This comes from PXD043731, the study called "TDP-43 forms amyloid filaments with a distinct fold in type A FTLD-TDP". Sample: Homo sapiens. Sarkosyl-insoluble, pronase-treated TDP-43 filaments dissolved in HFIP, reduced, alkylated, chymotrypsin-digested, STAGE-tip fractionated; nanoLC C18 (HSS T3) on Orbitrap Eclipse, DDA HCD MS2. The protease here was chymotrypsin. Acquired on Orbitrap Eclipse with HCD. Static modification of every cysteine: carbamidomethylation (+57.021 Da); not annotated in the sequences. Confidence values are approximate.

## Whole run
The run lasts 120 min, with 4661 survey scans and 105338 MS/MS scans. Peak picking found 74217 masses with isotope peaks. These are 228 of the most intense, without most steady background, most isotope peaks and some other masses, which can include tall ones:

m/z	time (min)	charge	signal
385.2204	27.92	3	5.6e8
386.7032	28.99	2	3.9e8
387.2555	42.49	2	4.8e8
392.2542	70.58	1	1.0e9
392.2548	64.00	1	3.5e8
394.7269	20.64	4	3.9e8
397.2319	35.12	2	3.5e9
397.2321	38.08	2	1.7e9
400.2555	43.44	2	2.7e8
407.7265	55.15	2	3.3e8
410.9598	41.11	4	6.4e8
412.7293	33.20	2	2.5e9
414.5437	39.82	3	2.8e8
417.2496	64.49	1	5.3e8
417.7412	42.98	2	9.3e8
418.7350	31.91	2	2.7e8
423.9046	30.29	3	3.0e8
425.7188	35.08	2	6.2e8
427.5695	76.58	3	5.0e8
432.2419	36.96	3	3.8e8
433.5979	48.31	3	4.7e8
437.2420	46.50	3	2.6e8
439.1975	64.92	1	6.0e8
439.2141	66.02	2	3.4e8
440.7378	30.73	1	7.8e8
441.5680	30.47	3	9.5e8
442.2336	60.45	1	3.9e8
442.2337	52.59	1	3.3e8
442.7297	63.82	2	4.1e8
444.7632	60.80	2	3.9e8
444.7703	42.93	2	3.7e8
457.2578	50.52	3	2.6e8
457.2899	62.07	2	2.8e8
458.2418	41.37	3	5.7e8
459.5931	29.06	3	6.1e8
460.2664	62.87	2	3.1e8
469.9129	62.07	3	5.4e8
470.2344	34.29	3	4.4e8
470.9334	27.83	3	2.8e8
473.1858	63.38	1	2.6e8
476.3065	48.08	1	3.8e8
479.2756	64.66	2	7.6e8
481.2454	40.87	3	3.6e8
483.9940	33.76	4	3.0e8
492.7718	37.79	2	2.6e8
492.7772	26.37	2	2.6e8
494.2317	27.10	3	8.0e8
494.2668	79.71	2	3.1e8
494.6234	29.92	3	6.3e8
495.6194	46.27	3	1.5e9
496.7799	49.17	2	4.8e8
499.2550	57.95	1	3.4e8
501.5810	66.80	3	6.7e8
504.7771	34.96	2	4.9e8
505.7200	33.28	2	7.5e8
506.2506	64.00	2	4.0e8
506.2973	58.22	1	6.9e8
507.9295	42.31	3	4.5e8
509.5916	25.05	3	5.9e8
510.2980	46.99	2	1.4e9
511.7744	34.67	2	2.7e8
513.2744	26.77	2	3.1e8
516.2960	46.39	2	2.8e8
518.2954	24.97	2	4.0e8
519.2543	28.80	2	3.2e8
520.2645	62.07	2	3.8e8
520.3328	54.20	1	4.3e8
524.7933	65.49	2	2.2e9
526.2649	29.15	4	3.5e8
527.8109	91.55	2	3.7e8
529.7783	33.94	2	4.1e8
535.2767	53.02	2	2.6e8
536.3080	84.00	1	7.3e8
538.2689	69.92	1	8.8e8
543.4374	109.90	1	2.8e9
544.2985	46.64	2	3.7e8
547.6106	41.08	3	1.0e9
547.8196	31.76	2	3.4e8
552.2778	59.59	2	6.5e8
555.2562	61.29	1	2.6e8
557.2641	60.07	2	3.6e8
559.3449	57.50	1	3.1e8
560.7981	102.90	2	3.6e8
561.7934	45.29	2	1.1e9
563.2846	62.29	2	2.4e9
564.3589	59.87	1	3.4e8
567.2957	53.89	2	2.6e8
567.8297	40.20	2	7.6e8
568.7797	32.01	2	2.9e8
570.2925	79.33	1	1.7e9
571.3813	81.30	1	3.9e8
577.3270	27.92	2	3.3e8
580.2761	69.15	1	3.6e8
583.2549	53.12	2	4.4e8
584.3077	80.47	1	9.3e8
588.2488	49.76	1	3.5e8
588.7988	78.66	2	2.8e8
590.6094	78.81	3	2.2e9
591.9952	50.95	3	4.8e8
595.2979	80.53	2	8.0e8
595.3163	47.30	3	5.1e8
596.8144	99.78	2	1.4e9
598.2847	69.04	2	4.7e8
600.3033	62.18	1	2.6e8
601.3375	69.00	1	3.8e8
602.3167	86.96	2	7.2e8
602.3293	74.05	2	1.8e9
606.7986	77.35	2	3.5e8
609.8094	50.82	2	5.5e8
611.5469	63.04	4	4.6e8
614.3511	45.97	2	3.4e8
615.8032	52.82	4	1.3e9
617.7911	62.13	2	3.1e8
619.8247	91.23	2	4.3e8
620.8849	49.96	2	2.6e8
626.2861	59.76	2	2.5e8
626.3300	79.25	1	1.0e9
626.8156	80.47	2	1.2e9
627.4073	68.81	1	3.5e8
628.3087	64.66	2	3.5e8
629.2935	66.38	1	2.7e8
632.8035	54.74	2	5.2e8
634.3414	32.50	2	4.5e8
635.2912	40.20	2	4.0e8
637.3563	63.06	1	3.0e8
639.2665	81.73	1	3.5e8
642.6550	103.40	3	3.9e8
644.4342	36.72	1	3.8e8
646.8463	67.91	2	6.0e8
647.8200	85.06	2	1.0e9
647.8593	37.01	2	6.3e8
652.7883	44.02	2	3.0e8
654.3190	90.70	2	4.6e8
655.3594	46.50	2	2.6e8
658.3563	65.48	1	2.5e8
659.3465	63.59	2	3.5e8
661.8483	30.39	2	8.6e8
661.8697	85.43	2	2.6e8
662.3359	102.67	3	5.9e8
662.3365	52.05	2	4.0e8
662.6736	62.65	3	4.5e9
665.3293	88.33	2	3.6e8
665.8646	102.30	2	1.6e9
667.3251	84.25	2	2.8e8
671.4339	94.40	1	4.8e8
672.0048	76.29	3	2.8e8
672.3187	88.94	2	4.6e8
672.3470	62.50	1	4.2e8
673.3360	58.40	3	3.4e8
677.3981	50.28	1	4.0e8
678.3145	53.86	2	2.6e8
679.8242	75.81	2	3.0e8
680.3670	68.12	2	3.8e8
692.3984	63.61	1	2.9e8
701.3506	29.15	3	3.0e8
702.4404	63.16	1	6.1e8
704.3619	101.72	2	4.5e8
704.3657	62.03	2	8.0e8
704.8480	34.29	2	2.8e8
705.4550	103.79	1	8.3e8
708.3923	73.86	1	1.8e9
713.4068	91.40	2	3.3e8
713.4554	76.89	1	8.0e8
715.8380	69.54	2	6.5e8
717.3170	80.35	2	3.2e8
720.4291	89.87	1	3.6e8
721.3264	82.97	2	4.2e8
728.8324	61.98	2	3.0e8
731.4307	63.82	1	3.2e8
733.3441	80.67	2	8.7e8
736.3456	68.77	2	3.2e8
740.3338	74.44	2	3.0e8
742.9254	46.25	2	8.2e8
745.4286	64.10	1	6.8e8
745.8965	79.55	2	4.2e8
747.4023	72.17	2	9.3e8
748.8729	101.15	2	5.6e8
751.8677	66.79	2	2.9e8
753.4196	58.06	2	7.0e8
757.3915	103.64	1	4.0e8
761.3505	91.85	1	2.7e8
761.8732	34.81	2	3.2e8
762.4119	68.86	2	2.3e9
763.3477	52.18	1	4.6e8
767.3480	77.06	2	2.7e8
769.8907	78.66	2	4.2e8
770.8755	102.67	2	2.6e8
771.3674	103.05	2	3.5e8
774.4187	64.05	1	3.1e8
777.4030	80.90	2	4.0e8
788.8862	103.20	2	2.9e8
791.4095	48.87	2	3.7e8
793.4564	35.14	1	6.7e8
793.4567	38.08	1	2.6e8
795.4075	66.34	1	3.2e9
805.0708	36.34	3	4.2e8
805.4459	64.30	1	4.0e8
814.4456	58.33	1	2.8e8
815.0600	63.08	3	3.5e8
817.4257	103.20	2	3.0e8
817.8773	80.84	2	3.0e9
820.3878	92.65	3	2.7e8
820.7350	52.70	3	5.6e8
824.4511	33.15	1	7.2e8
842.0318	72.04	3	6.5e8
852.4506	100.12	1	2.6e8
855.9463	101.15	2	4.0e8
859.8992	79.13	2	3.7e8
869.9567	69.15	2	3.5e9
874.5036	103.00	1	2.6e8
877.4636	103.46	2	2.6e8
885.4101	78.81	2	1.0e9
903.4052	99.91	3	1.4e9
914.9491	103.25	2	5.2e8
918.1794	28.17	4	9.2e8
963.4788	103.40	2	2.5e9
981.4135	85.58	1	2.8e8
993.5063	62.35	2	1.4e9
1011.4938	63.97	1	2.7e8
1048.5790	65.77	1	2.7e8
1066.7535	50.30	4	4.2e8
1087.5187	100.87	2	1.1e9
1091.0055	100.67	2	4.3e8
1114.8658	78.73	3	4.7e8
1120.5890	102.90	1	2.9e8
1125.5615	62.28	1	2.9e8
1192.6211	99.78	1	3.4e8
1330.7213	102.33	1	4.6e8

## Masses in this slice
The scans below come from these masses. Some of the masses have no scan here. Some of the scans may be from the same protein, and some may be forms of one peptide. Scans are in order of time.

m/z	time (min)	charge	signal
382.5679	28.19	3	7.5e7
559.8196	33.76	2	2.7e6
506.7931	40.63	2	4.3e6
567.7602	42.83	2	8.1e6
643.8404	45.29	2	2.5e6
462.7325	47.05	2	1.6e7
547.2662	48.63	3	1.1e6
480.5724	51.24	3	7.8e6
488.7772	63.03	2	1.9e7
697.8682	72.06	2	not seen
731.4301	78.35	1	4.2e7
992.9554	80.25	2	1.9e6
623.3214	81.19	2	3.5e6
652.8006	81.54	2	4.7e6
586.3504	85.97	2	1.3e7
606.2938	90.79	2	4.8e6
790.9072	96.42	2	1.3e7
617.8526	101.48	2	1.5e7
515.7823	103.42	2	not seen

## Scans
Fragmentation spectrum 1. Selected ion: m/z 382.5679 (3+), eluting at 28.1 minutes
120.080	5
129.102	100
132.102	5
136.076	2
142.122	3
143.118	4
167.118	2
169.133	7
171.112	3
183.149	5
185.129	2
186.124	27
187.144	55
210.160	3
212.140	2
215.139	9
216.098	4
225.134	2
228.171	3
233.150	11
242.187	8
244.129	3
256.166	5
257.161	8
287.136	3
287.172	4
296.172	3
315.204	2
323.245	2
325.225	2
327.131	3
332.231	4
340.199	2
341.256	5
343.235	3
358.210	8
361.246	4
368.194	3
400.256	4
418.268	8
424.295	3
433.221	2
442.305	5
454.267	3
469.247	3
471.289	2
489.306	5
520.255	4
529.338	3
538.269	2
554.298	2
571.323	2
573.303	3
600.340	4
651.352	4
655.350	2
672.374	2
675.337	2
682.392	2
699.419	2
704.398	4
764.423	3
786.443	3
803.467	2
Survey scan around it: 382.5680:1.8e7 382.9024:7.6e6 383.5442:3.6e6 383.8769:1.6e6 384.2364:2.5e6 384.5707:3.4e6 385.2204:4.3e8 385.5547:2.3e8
Peptide call: TLKVSQAGKTL - very high, 99%
Fragment annotation:
- a2, 187.144
- y2, 233.150
- b2, 215.139
- internal AGKT, 358.210
- internal AGK, 257.161
- y4, 418.268
- b5-18(2+), 256.166
- y1, 132.102
- b4, 442.305
- y5, 489.306
- internal LKV, 341.256
- y7, 704.398
- y6-17, 600.340
- internal GKT, 287.172
- y3, 361.246
- y4-18, 400.256
- b4-18, 424.295
- internal SQA, 287.136
- b3, 343.235
- y8-17, 786.443
- b5, 529.338
- y8, 803.467
- b3-18, 325.225
- internal KVS, 315.204

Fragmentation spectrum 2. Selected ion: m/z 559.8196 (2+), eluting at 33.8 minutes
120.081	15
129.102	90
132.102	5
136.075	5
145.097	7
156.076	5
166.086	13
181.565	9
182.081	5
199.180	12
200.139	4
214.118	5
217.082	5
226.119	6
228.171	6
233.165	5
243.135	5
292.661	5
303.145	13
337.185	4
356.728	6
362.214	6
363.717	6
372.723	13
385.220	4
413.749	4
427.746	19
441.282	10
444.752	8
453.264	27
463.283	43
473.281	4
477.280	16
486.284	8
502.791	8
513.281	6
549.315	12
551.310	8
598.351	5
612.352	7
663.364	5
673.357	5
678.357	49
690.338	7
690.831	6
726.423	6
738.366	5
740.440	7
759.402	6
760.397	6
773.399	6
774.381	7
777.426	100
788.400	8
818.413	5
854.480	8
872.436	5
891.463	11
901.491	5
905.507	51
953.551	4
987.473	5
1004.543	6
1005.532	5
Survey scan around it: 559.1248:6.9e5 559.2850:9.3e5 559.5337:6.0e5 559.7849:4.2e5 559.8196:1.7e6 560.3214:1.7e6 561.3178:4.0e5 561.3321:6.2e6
Peptide call: GGVKVERQVF - very high, 99%
Fragment annotation:
- y6, 777.426
- y5, 678.357
- y7(2+), 453.264
- b8(2+), 427.746
- b9(2+), 477.280
- immonium F, 120.081
- y1, 166.086
- y4, 549.315
- b5, 441.282
- p-17(2+), 551.310
- y7-17(2+), 444.752
- b8, 854.480
- internal VK, 228.171
- y6-17, 760.397
- b7(2+), 363.717
- b7, 726.423
- internal VERQ, 513.281
- b3, 214.118
- b9, 953.551
- internal VER, 385.220

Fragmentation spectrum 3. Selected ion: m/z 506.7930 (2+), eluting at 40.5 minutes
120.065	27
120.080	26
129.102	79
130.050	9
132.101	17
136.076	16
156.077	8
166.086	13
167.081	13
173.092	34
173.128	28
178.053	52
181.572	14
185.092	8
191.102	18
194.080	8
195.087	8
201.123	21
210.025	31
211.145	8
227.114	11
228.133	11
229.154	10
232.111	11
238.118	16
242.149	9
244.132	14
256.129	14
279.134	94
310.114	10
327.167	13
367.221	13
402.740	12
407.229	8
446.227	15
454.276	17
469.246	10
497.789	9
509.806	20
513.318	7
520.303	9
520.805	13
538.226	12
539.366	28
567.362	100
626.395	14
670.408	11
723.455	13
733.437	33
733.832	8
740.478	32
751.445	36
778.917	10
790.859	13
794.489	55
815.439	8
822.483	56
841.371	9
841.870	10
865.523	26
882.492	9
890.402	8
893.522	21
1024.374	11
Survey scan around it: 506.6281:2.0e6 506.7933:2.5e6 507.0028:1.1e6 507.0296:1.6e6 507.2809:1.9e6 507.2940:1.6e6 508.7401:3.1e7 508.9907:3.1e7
Peptide call: SRPLLPSAAT - very high, 99%
Fragment annotation:
- b5, 567.362
- b8, 822.483
- a8, 794.489
- b7, 751.445
- y2-18, 173.092
- b7-18, 733.437
- a5, 539.366
- y1, 120.065
- a9, 865.523
- b9, 893.522
- y2, 191.102
- b4, 454.276
- internal PSA-18, 238.118
- y5, 446.227
- y3-18, 244.132
- internal PSA, 256.129
- b7-18(2+), 367.221
- a7, 723.455
- internal PSAA, 327.167
- b8-18(2+), 402.740
- b2-17, 227.114
- p-18(2+), 497.789

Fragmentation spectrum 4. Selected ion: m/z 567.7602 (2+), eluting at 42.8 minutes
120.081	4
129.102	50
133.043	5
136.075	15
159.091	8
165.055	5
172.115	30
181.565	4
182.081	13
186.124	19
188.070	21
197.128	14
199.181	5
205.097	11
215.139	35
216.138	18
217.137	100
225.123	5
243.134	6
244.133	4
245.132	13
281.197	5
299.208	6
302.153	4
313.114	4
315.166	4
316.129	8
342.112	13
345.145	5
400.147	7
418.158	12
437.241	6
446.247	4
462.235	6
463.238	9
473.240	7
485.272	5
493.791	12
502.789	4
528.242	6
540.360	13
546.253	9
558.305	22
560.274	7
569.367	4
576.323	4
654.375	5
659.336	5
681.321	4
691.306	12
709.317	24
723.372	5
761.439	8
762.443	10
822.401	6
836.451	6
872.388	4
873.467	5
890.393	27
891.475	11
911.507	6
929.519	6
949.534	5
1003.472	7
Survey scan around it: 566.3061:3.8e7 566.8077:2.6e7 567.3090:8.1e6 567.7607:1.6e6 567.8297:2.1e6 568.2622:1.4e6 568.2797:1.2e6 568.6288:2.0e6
Peptide call: MLGGTDSKYY - very high, 99%
Fragment annotation:
- a2, 217.137
- y8, 890.393
- immonium Y, 136.075
- b2, 245.132
- y1, 182.081
- y4, 560.274
- y9, 1003.472
- y3, 473.240
- y2, 345.145
- b3, 302.153
Looks chimeric with: GKLLDKVQAY (2+, m/z 567.83): b2 186.124, b3 299.208, y6 723.372, y7 836.451, y8 949.534

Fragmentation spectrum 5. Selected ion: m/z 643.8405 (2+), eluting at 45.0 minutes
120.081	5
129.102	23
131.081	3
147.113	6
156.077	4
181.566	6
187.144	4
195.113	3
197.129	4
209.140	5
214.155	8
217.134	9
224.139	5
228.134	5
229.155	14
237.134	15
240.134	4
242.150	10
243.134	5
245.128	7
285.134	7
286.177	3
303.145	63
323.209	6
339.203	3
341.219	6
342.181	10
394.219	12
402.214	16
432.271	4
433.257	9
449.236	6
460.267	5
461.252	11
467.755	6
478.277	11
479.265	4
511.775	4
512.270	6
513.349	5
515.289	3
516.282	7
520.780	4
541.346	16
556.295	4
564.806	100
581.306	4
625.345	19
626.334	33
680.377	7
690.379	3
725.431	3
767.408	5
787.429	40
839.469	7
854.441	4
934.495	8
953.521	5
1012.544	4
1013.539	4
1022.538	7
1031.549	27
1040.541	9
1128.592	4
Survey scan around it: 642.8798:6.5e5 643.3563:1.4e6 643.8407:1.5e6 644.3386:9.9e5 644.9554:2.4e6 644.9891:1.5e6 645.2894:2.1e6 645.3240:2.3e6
Peptide call: SAPPFPAAVSSQK - very high, 99%
Fragment annotation:
- y11(2+), 564.806
- y8, 787.429
- y10, 1031.549
- y1-18, 129.102
- y8(2+), 394.219
- internal PPF, 342.181
- internal AAV, 242.150
- y9, 934.495
- y10(2+), 516.282
- y4, 449.236
- y1, 147.113
- y9(2+), 467.755
- immonium F, 120.081
- a3, 228.134
- internal PPFPAA, 581.306
- y11, 1128.592
- internal PAA, 240.134
- y10-18, 1013.539
- y11-17(2+), 556.295
- a2, 131.081
- y7, 690.379
- internal PAAV, 339.203

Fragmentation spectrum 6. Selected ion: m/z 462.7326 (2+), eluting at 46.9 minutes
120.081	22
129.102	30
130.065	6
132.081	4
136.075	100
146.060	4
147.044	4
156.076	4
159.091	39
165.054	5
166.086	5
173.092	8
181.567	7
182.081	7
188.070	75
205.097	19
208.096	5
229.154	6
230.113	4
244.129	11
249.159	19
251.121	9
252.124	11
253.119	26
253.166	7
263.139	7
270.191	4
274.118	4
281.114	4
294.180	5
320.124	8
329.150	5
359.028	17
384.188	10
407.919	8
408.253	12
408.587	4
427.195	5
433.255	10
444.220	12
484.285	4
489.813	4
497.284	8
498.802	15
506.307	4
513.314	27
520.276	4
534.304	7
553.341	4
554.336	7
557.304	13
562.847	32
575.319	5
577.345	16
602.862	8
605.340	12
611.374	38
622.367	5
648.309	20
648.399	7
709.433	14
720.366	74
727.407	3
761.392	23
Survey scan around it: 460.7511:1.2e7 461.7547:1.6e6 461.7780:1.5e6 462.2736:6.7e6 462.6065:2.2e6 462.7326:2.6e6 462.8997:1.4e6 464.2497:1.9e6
Peptide call: YLRTADW - very high, 99%
Fragment annotation:
- immonium Y, 136.075
- b6, 720.366
- immonium W, 159.091
- y6, 761.392
- y5, 648.309
- a2, 249.159
- y1, 205.097
- a5, 577.345
- b5, 605.340
- internal RTAD, 444.220
- b3, 433.255
- y2, 320.124
- b4, 534.304
- a4, 506.307

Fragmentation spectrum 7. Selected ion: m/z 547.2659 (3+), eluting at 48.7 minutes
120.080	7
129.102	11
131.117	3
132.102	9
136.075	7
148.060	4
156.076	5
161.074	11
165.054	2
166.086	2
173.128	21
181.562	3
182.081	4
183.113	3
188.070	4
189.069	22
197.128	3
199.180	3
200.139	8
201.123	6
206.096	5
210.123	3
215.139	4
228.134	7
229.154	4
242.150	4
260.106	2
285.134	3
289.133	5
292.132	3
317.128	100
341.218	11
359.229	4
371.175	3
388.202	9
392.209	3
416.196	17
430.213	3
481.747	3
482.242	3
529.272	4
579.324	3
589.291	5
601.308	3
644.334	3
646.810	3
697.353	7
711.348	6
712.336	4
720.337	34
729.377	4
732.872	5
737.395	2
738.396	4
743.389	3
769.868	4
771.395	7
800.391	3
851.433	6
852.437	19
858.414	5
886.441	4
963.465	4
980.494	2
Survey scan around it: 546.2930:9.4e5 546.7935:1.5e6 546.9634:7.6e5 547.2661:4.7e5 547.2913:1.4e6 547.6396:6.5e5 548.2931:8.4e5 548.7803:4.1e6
Peptide call: TVFDRDNNRVGFAE - high, 90%
Fragment annotation:
- y12(2+), 720.337
- a2, 173.128
- immonium F, 120.080
- b12(2+), 711.348
- b2, 201.123
- y10(2+), 589.291
- y1, 148.060
- y13(2+), 769.868
- y11(2+), 646.810
- b2-18, 183.113
- b5-18, 601.308

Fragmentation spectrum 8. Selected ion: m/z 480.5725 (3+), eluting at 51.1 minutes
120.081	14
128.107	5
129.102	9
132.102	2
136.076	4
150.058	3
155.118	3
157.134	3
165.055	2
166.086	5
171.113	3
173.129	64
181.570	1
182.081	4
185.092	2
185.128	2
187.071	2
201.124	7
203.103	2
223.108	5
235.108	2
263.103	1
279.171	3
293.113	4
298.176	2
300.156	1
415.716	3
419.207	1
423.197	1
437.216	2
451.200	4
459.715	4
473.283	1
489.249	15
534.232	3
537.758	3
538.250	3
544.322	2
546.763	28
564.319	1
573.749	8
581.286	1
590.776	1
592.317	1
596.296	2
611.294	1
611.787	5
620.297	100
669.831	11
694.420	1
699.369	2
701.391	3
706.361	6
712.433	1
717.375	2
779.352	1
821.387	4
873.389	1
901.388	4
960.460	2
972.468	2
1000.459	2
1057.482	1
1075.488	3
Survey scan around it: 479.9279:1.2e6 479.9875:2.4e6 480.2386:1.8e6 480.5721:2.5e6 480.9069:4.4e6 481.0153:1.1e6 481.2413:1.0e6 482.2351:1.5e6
Compared with scan 7, the neutral mass is about 200.08 Da lighter. Recurring here: that scan's b2. Moved by the same mass, divided by the ion's charge: that scan's y10(2+) to 489.249 (y8(2+) here), y11(2+) to 546.763 (y9(2+) here), y12(2+) to 620.297 (y10(2+) here), y13(2+) to 669.831 (y11(2+) here).
Peptide call: TVFDRDNNRVGF - very high, 99%
Fragment annotation:
- y10(2+), 620.297
- a2, 173.129
- y9(2+), 546.763
- y8(2+), 489.249
- immonium F, 120.081
- y11(2+), 669.831
- b2, 201.124
- y6, 706.361
- y1, 166.086
- y10-17(2+), 611.787
- y2, 223.108
- y7, 821.387
- y9-17, 1075.488
- internal FDRD, 534.232
- y9-17(2+), 538.250
- y9-18(2+), 537.758
- y8-17, 960.460
- internal FD-28, 235.108
- internal FD, 263.103
- y5, 592.317
- internal FDR, 419.207
- y10-18(2+), 611.294

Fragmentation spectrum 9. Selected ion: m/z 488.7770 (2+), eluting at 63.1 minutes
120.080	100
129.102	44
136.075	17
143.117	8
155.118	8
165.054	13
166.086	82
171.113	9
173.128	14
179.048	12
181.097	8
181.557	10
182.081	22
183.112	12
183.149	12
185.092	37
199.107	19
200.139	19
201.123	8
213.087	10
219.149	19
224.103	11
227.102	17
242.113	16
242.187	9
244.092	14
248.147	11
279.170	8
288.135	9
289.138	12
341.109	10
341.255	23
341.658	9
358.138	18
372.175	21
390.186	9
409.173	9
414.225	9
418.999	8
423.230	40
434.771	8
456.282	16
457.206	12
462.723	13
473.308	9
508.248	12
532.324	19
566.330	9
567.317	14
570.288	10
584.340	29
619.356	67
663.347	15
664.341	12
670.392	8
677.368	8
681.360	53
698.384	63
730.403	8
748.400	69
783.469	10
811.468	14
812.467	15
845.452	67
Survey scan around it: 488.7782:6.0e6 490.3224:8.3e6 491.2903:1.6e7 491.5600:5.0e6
Peptide call: KLVDQNIF - very high, 99%
Fragment annotation:
- immonium F, 120.080
- y1, 166.086
- b6, 698.384
- b6-17, 681.360
- b5, 584.340
- b3, 341.255
- internal DQN, 358.138
- b4, 456.282
- b5-17, 567.317
- b7, 811.468
- internal VDQN, 457.206
- a7, 783.469
- b2, 242.187
- b5-18, 566.330
- a6, 670.392
- y2, 279.170

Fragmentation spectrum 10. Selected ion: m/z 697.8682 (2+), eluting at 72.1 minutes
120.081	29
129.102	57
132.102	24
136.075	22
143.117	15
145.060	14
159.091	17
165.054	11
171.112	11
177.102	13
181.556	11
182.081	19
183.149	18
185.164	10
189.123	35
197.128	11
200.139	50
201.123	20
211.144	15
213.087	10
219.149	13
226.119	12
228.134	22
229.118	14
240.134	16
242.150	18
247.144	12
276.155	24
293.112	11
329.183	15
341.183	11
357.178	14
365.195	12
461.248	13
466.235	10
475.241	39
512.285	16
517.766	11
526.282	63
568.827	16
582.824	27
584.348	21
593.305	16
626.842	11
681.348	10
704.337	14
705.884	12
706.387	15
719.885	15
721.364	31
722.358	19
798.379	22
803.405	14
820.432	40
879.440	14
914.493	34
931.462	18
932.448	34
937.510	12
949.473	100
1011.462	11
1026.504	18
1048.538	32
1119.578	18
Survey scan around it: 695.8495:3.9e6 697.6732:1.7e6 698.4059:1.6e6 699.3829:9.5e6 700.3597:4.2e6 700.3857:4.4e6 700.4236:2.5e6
Peptide call: QVHLDQVEVASGL - very high, 99%
Fragment annotation:
- b8, 949.473
- a2, 200.139
- b7, 820.432
- b8(2+), 475.241
- y2, 189.123
- b8-17, 932.448
- b9, 1048.538
- b6, 721.364
- y1, 132.102
- y3, 276.155
- b2, 228.134
- internal LD-28, 201.123
- b10, 1119.578
- b8-18, 931.462
- b5, 593.305
- y4-18, 329.183
- b7-17, 803.405
- b6-17, 704.337
- internal SG, 145.060
- internal LD, 229.118
- internal LDQ, 357.178
- b4-17, 461.248
- b3, 365.195
- y2-18, 171.112
- b8-18(2+), 466.235

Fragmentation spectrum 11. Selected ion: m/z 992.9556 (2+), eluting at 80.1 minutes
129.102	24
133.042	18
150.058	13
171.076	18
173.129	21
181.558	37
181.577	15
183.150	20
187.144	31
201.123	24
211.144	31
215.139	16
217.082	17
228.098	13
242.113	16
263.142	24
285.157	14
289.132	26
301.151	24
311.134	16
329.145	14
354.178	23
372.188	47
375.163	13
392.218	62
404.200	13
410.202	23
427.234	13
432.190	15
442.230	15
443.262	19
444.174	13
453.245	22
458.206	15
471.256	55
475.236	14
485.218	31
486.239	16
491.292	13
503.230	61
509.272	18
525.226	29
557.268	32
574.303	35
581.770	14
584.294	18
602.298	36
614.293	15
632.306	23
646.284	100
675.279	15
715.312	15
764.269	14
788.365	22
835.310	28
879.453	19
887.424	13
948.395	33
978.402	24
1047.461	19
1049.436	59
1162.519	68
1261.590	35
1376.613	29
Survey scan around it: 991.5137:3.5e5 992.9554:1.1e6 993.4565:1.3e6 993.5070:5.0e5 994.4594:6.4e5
Peptide call: TLCKEGCEAIVDTGTSLM - very high, 99%
Fragment annotation:
- b10, 1162.519
- b9, 1049.436
- b11, 1261.590
- a2, 187.144
- b9(2+), 525.226
- b12, 1376.613
- y2, 263.142
- b8, 978.402
- b5, 632.306
- immonium C(cam), 133.042
- b4-17, 486.239
- b2, 215.139
- b5-18, 614.293
- b10(2+), 581.770
- y1, 150.058
- b3, 375.163

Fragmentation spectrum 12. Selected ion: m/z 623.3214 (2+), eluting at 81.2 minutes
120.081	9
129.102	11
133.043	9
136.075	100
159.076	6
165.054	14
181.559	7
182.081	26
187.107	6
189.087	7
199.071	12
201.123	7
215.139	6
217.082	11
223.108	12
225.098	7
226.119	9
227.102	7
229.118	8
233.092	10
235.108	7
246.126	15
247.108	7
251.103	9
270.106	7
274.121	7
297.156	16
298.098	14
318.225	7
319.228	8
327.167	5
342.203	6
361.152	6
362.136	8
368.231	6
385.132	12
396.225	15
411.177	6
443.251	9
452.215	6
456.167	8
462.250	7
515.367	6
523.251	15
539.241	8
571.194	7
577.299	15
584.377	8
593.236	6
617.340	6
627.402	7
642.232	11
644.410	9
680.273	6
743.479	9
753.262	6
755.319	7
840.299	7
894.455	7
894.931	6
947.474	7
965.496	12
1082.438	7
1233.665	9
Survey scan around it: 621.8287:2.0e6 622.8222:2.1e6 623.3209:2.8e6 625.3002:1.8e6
Peptide call: LDLTPEPGAAVY - very high, 99%
Fragment annotation:
- immonium Y, 136.075
- y1, 182.081
- internal PGAA, 297.156
- internal PEPGAA, 523.251
- internal PGAAV, 396.225
- y6, 577.299
- b10, 965.496
- internal PGA, 226.119
- b4, 443.251
- b2, 229.118
- a2, 201.123
- b9, 894.455
- internal PEPGA, 452.215
- b3, 342.203

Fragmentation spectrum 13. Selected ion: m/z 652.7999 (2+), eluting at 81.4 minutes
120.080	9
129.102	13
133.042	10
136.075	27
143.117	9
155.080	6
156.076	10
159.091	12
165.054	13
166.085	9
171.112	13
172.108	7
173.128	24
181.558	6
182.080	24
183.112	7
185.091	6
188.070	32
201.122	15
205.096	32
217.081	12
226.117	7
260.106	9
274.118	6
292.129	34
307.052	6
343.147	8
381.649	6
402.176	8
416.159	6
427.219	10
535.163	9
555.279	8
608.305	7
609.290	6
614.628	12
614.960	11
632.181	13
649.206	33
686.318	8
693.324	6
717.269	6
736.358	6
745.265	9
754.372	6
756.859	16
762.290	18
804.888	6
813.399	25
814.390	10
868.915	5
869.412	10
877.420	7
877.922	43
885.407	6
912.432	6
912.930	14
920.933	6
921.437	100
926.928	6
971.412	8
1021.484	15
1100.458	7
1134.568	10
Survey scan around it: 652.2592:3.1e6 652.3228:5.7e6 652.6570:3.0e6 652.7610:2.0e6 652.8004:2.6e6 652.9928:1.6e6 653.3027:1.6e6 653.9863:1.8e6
Peptide call: QAPSLEQMQSW - high, 90%
Fragment annotation:
- y2, 292.129
- y1, 205.096
- immonium W, 159.091
- y3-18, 402.176
- a2, 172.108
- b6-18, 608.305
- b7, 754.372
- b7-18, 736.358
- y2-18, 274.118
- b8, 885.407
- b6-17, 609.290

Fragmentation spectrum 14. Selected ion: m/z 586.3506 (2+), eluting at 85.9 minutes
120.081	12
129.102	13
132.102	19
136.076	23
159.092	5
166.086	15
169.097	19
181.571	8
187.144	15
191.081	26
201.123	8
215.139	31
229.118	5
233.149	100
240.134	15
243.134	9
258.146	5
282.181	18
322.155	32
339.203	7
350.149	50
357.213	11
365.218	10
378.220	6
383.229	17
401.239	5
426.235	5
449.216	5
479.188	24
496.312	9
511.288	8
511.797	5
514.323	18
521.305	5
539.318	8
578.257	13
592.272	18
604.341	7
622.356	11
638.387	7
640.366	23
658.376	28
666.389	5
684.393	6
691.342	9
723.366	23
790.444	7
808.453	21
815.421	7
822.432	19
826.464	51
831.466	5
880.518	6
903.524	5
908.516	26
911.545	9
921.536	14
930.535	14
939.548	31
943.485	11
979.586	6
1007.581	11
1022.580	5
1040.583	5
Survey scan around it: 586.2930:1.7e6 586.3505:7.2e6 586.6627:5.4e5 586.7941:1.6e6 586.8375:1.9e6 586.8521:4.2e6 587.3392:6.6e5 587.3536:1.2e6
Peptide call: EKVSTLPAITL - very high, 99%
Fragment annotation:
- y2, 233.149
- b8, 826.464
- y2-18, 215.139
- b9, 939.548
- b6, 658.376
- b6-18, 640.366
- b8-18, 808.453
- y1, 132.102
- internal PA, 169.097
- internal LPA, 282.181
- y5, 514.323
- internal TLPA, 383.229
- b2-18, 240.134
- b9-18, 921.536
- b3, 357.213
- y5-18, 496.312
- b3-18, 339.203
- b7(2+), 378.220
- internal VSTL, 401.239
- b4-18, 426.235
- b2, 258.146
- b10-18, 1022.580
- b10-18(2+), 511.797

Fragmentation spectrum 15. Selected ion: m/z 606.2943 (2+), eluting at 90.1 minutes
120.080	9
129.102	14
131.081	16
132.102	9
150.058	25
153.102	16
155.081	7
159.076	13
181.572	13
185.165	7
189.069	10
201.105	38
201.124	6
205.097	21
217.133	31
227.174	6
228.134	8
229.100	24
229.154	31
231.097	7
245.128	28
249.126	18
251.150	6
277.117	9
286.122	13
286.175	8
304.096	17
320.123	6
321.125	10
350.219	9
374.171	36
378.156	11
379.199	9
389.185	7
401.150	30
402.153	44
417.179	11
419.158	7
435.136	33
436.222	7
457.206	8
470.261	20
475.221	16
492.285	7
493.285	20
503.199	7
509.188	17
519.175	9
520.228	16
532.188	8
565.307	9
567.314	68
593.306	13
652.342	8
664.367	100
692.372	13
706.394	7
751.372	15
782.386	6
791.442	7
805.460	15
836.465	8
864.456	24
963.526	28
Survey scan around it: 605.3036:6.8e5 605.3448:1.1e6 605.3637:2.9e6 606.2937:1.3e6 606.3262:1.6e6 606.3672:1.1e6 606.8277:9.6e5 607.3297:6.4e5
Peptide call: MGMDIPPPSGPL - very high, 99%
Fragment annotation:
- y7, 664.367
- y6, 567.314
- b4, 435.136
- y2, 229.154
- y5, 470.261
- internal GMD, 304.096
- internal GMDI, 417.179
- b2, 189.069
- internal PPPS, 379.199
- y1, 132.102
- y3, 286.175
- internal PPPSG, 436.222

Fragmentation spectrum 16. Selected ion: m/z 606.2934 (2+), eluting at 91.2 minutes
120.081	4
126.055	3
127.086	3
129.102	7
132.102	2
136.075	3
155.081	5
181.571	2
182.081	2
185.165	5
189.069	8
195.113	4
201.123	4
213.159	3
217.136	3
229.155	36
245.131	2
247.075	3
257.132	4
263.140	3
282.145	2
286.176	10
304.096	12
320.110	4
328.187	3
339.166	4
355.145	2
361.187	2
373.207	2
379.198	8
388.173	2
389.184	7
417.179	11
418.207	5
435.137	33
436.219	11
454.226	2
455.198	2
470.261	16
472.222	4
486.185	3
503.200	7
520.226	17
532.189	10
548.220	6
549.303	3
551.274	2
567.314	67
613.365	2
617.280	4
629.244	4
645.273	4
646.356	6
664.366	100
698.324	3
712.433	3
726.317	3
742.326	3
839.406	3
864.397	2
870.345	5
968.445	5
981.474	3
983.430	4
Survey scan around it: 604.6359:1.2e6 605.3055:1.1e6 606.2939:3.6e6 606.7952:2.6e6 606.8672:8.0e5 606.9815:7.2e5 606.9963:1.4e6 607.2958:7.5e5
Same precursor as scan 15. The peaks in common include that scan's b2, b4, y1, y2, y3, y5, y6 and y7.
Peptide call: MGMDIPPPSGPL - very high, 99%
Fragment annotation:
- y7, 664.366
- y6, 567.314
- y2, 229.155
- b4, 435.137
- a5, 520.226
- y5, 470.261
- internal GMD, 304.096
- internal GMDI, 417.179
- internal PPPSG, 436.219
- y3, 286.176
- internal PPPS, 379.198
- b2, 189.069
- b5, 548.220
- y7-18, 646.356
- internal GP, 155.081
- b6, 645.273
- b3, 320.110
- a6, 617.280
- b10, 983.430
- internal PP, 195.113
- internal PPSG, 339.166
- internal GP-28, 127.086
- y6-18, 549.303
- internal MD, 247.075
- b7, 742.326
- y4, 373.207
- y1, 132.102
- internal PPS, 282.145

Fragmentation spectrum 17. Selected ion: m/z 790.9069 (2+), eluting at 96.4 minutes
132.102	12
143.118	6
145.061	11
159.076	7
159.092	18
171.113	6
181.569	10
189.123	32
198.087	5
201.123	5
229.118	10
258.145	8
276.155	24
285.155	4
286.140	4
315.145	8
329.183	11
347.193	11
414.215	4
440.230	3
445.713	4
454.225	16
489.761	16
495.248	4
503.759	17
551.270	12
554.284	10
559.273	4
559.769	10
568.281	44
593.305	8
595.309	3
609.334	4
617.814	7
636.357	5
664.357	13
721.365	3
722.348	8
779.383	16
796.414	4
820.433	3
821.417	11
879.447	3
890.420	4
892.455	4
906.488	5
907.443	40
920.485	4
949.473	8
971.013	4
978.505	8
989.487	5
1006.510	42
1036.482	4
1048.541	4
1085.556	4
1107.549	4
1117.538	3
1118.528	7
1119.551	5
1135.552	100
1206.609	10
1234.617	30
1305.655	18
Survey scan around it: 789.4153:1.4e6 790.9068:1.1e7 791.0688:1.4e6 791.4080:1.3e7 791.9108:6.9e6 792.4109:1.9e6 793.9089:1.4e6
Relative to scan 10, the neutral mass is about 186.08 Da heavier. Shared peaks include scan 10's y1, y2 and y3. Shifted by that mass: scan 10's b2 to 414.215 (b3 here), b3 to 551.270 (b4 here), b5 to 779.383 (b6 here), b6 to 907.443 (b7 here), b7 to 1006.510 (b8 here).
Peptide call: WQVHLDQVEVASGL - very high, 99%
Fragment annotation:
- b9, 1135.552
- b9(2+), 568.281
- b8, 1006.510
- b7, 907.443
- y2, 189.123
- b10, 1234.617
- y3, 276.155
- b11, 1305.655
- immonium W, 159.092
- b8(2+), 503.759
- b6, 779.383
- b7(2+), 454.225
- b5, 664.357
- y1, 132.102
- b4, 551.270
- y4-18, 329.183
- internal SG, 145.061
- y4, 347.193
- b9-17(2+), 559.769
- internal LD, 229.118
- b2, 315.145
- y3-18, 258.145
- b9-17, 1118.528
- internal AS, 159.076
- b10(2+), 617.814
- y2-18, 171.113
- b8-17, 989.487
- a5, 636.357
- internal LD-28, 201.123
- b7-17, 890.420
- b9-18(2+), 559.273
- b7-17(2+), 445.713
- b8-17(2+), 495.248
- b3, 414.215
- b9-18, 1117.538
- a7, 879.447

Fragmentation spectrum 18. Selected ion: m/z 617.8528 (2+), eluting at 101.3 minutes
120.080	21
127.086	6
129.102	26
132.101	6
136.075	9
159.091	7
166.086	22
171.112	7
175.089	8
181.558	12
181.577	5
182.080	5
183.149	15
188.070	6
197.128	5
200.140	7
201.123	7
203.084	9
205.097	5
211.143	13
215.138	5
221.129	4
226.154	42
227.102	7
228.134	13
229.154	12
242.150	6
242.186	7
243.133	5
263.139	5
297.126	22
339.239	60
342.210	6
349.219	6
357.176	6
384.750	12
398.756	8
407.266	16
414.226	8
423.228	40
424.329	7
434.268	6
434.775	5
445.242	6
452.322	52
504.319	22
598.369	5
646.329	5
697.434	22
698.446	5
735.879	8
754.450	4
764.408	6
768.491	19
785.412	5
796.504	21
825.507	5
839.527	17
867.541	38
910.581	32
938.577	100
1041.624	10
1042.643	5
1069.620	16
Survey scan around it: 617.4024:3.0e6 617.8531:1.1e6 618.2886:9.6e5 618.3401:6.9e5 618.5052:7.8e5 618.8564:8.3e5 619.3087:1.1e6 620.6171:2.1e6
Peptide call: ITRINVVAAMF - very high, 99%
Fragment annotation:
- b9, 938.577
- b8, 867.541
- a9, 910.581
- y2, 297.126
- y1, 166.086
- b6, 697.434
- b7, 796.504
- immonium F, 120.080
- b10, 1069.620
- a10, 1041.624
- b7(2+), 398.756
- b6(2+), 349.219
- internal VAA, 242.150
- b5, 598.369
- b2-18, 197.128
- b2, 215.138

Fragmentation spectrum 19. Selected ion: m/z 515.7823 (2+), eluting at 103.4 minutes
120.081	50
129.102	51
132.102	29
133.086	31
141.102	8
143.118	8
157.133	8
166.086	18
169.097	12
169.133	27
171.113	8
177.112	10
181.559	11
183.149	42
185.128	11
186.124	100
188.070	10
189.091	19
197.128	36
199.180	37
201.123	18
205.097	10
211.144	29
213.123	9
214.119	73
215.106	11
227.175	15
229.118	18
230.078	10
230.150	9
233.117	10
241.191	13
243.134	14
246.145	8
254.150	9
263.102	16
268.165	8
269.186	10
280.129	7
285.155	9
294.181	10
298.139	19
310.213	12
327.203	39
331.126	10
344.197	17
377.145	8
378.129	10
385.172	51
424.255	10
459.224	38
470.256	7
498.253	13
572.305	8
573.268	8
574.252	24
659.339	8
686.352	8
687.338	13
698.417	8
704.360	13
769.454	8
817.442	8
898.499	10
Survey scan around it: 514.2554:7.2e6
Peptide call: NVLPVFDNL - very high, 99%
Fragment annotation:
- a2, 186.124
- b2, 214.119
- immonium F, 120.081
- b3, 327.203
- internal PVFD, 459.224
- y1, 132.102
- y2-17, 229.118
- internal PVF, 344.197
- y6-17, 687.338
- y6, 704.360
- internal VLP, 310.213
- y8-18, 898.499
- b4, 424.255
- y6-18, 686.352
- y7, 817.442
- internal PVFDN, 573.268
- internal FDN, 377.145
- y2, 246.145

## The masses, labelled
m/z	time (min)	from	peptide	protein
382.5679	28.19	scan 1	TLKVSQAGKTL	CTSD
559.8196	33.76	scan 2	GGVKVERQVF	CTSD
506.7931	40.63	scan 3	SRPLLPSAAT	PSD
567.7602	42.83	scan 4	MLGGTDSKYY	CTSD
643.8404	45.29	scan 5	SAPPFPAAVSSQK	PSD
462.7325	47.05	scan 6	YLRTADW	PSD
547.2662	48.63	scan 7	TVFDRDNNRVGFAE	CTSD
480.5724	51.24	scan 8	TVFDRDNNRVGF	CTSD
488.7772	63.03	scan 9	KLVDQNIF	CTSD
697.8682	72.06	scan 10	QVHLDQVEVASGL	CTSD
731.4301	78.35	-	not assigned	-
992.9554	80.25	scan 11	TLCKEGCEAIVDTGTSLM	CTSD
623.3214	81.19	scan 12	LDLTPEPGAAVY	PSD
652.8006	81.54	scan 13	QAPSLEQMQSW	PSD
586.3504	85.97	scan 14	EKVSTLPAITL	CTSD
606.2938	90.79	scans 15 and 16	MGMDIPPPSGPL	CTSD
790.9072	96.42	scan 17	WQVHLDQVEVASGL	CTSD
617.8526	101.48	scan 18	ITRINVVAAMF	PSD
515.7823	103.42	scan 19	NVLPVFDNL	CTSD

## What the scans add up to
- Scans 1, 2, 4, 7, 8, 9, 10, 11, 14, 15, 16, 17 and 19: 12 peptides of Cathepsin D (CTSD, P07339). These scans cover residues 170-179, 210-218, 222-229, 246-255, 270-301, 330-340, 355-365, 371-382 and 395-408 of its 412 residues.
- Scans 3, 5, 6, 12, 13 and 18: 6 peptides of PH and SEC7 domain-containing protein 1 (PSD, A5PKW4). These scans cover residues 747-758, 838-844, 850-884 and 887-896 of its 1024 residues.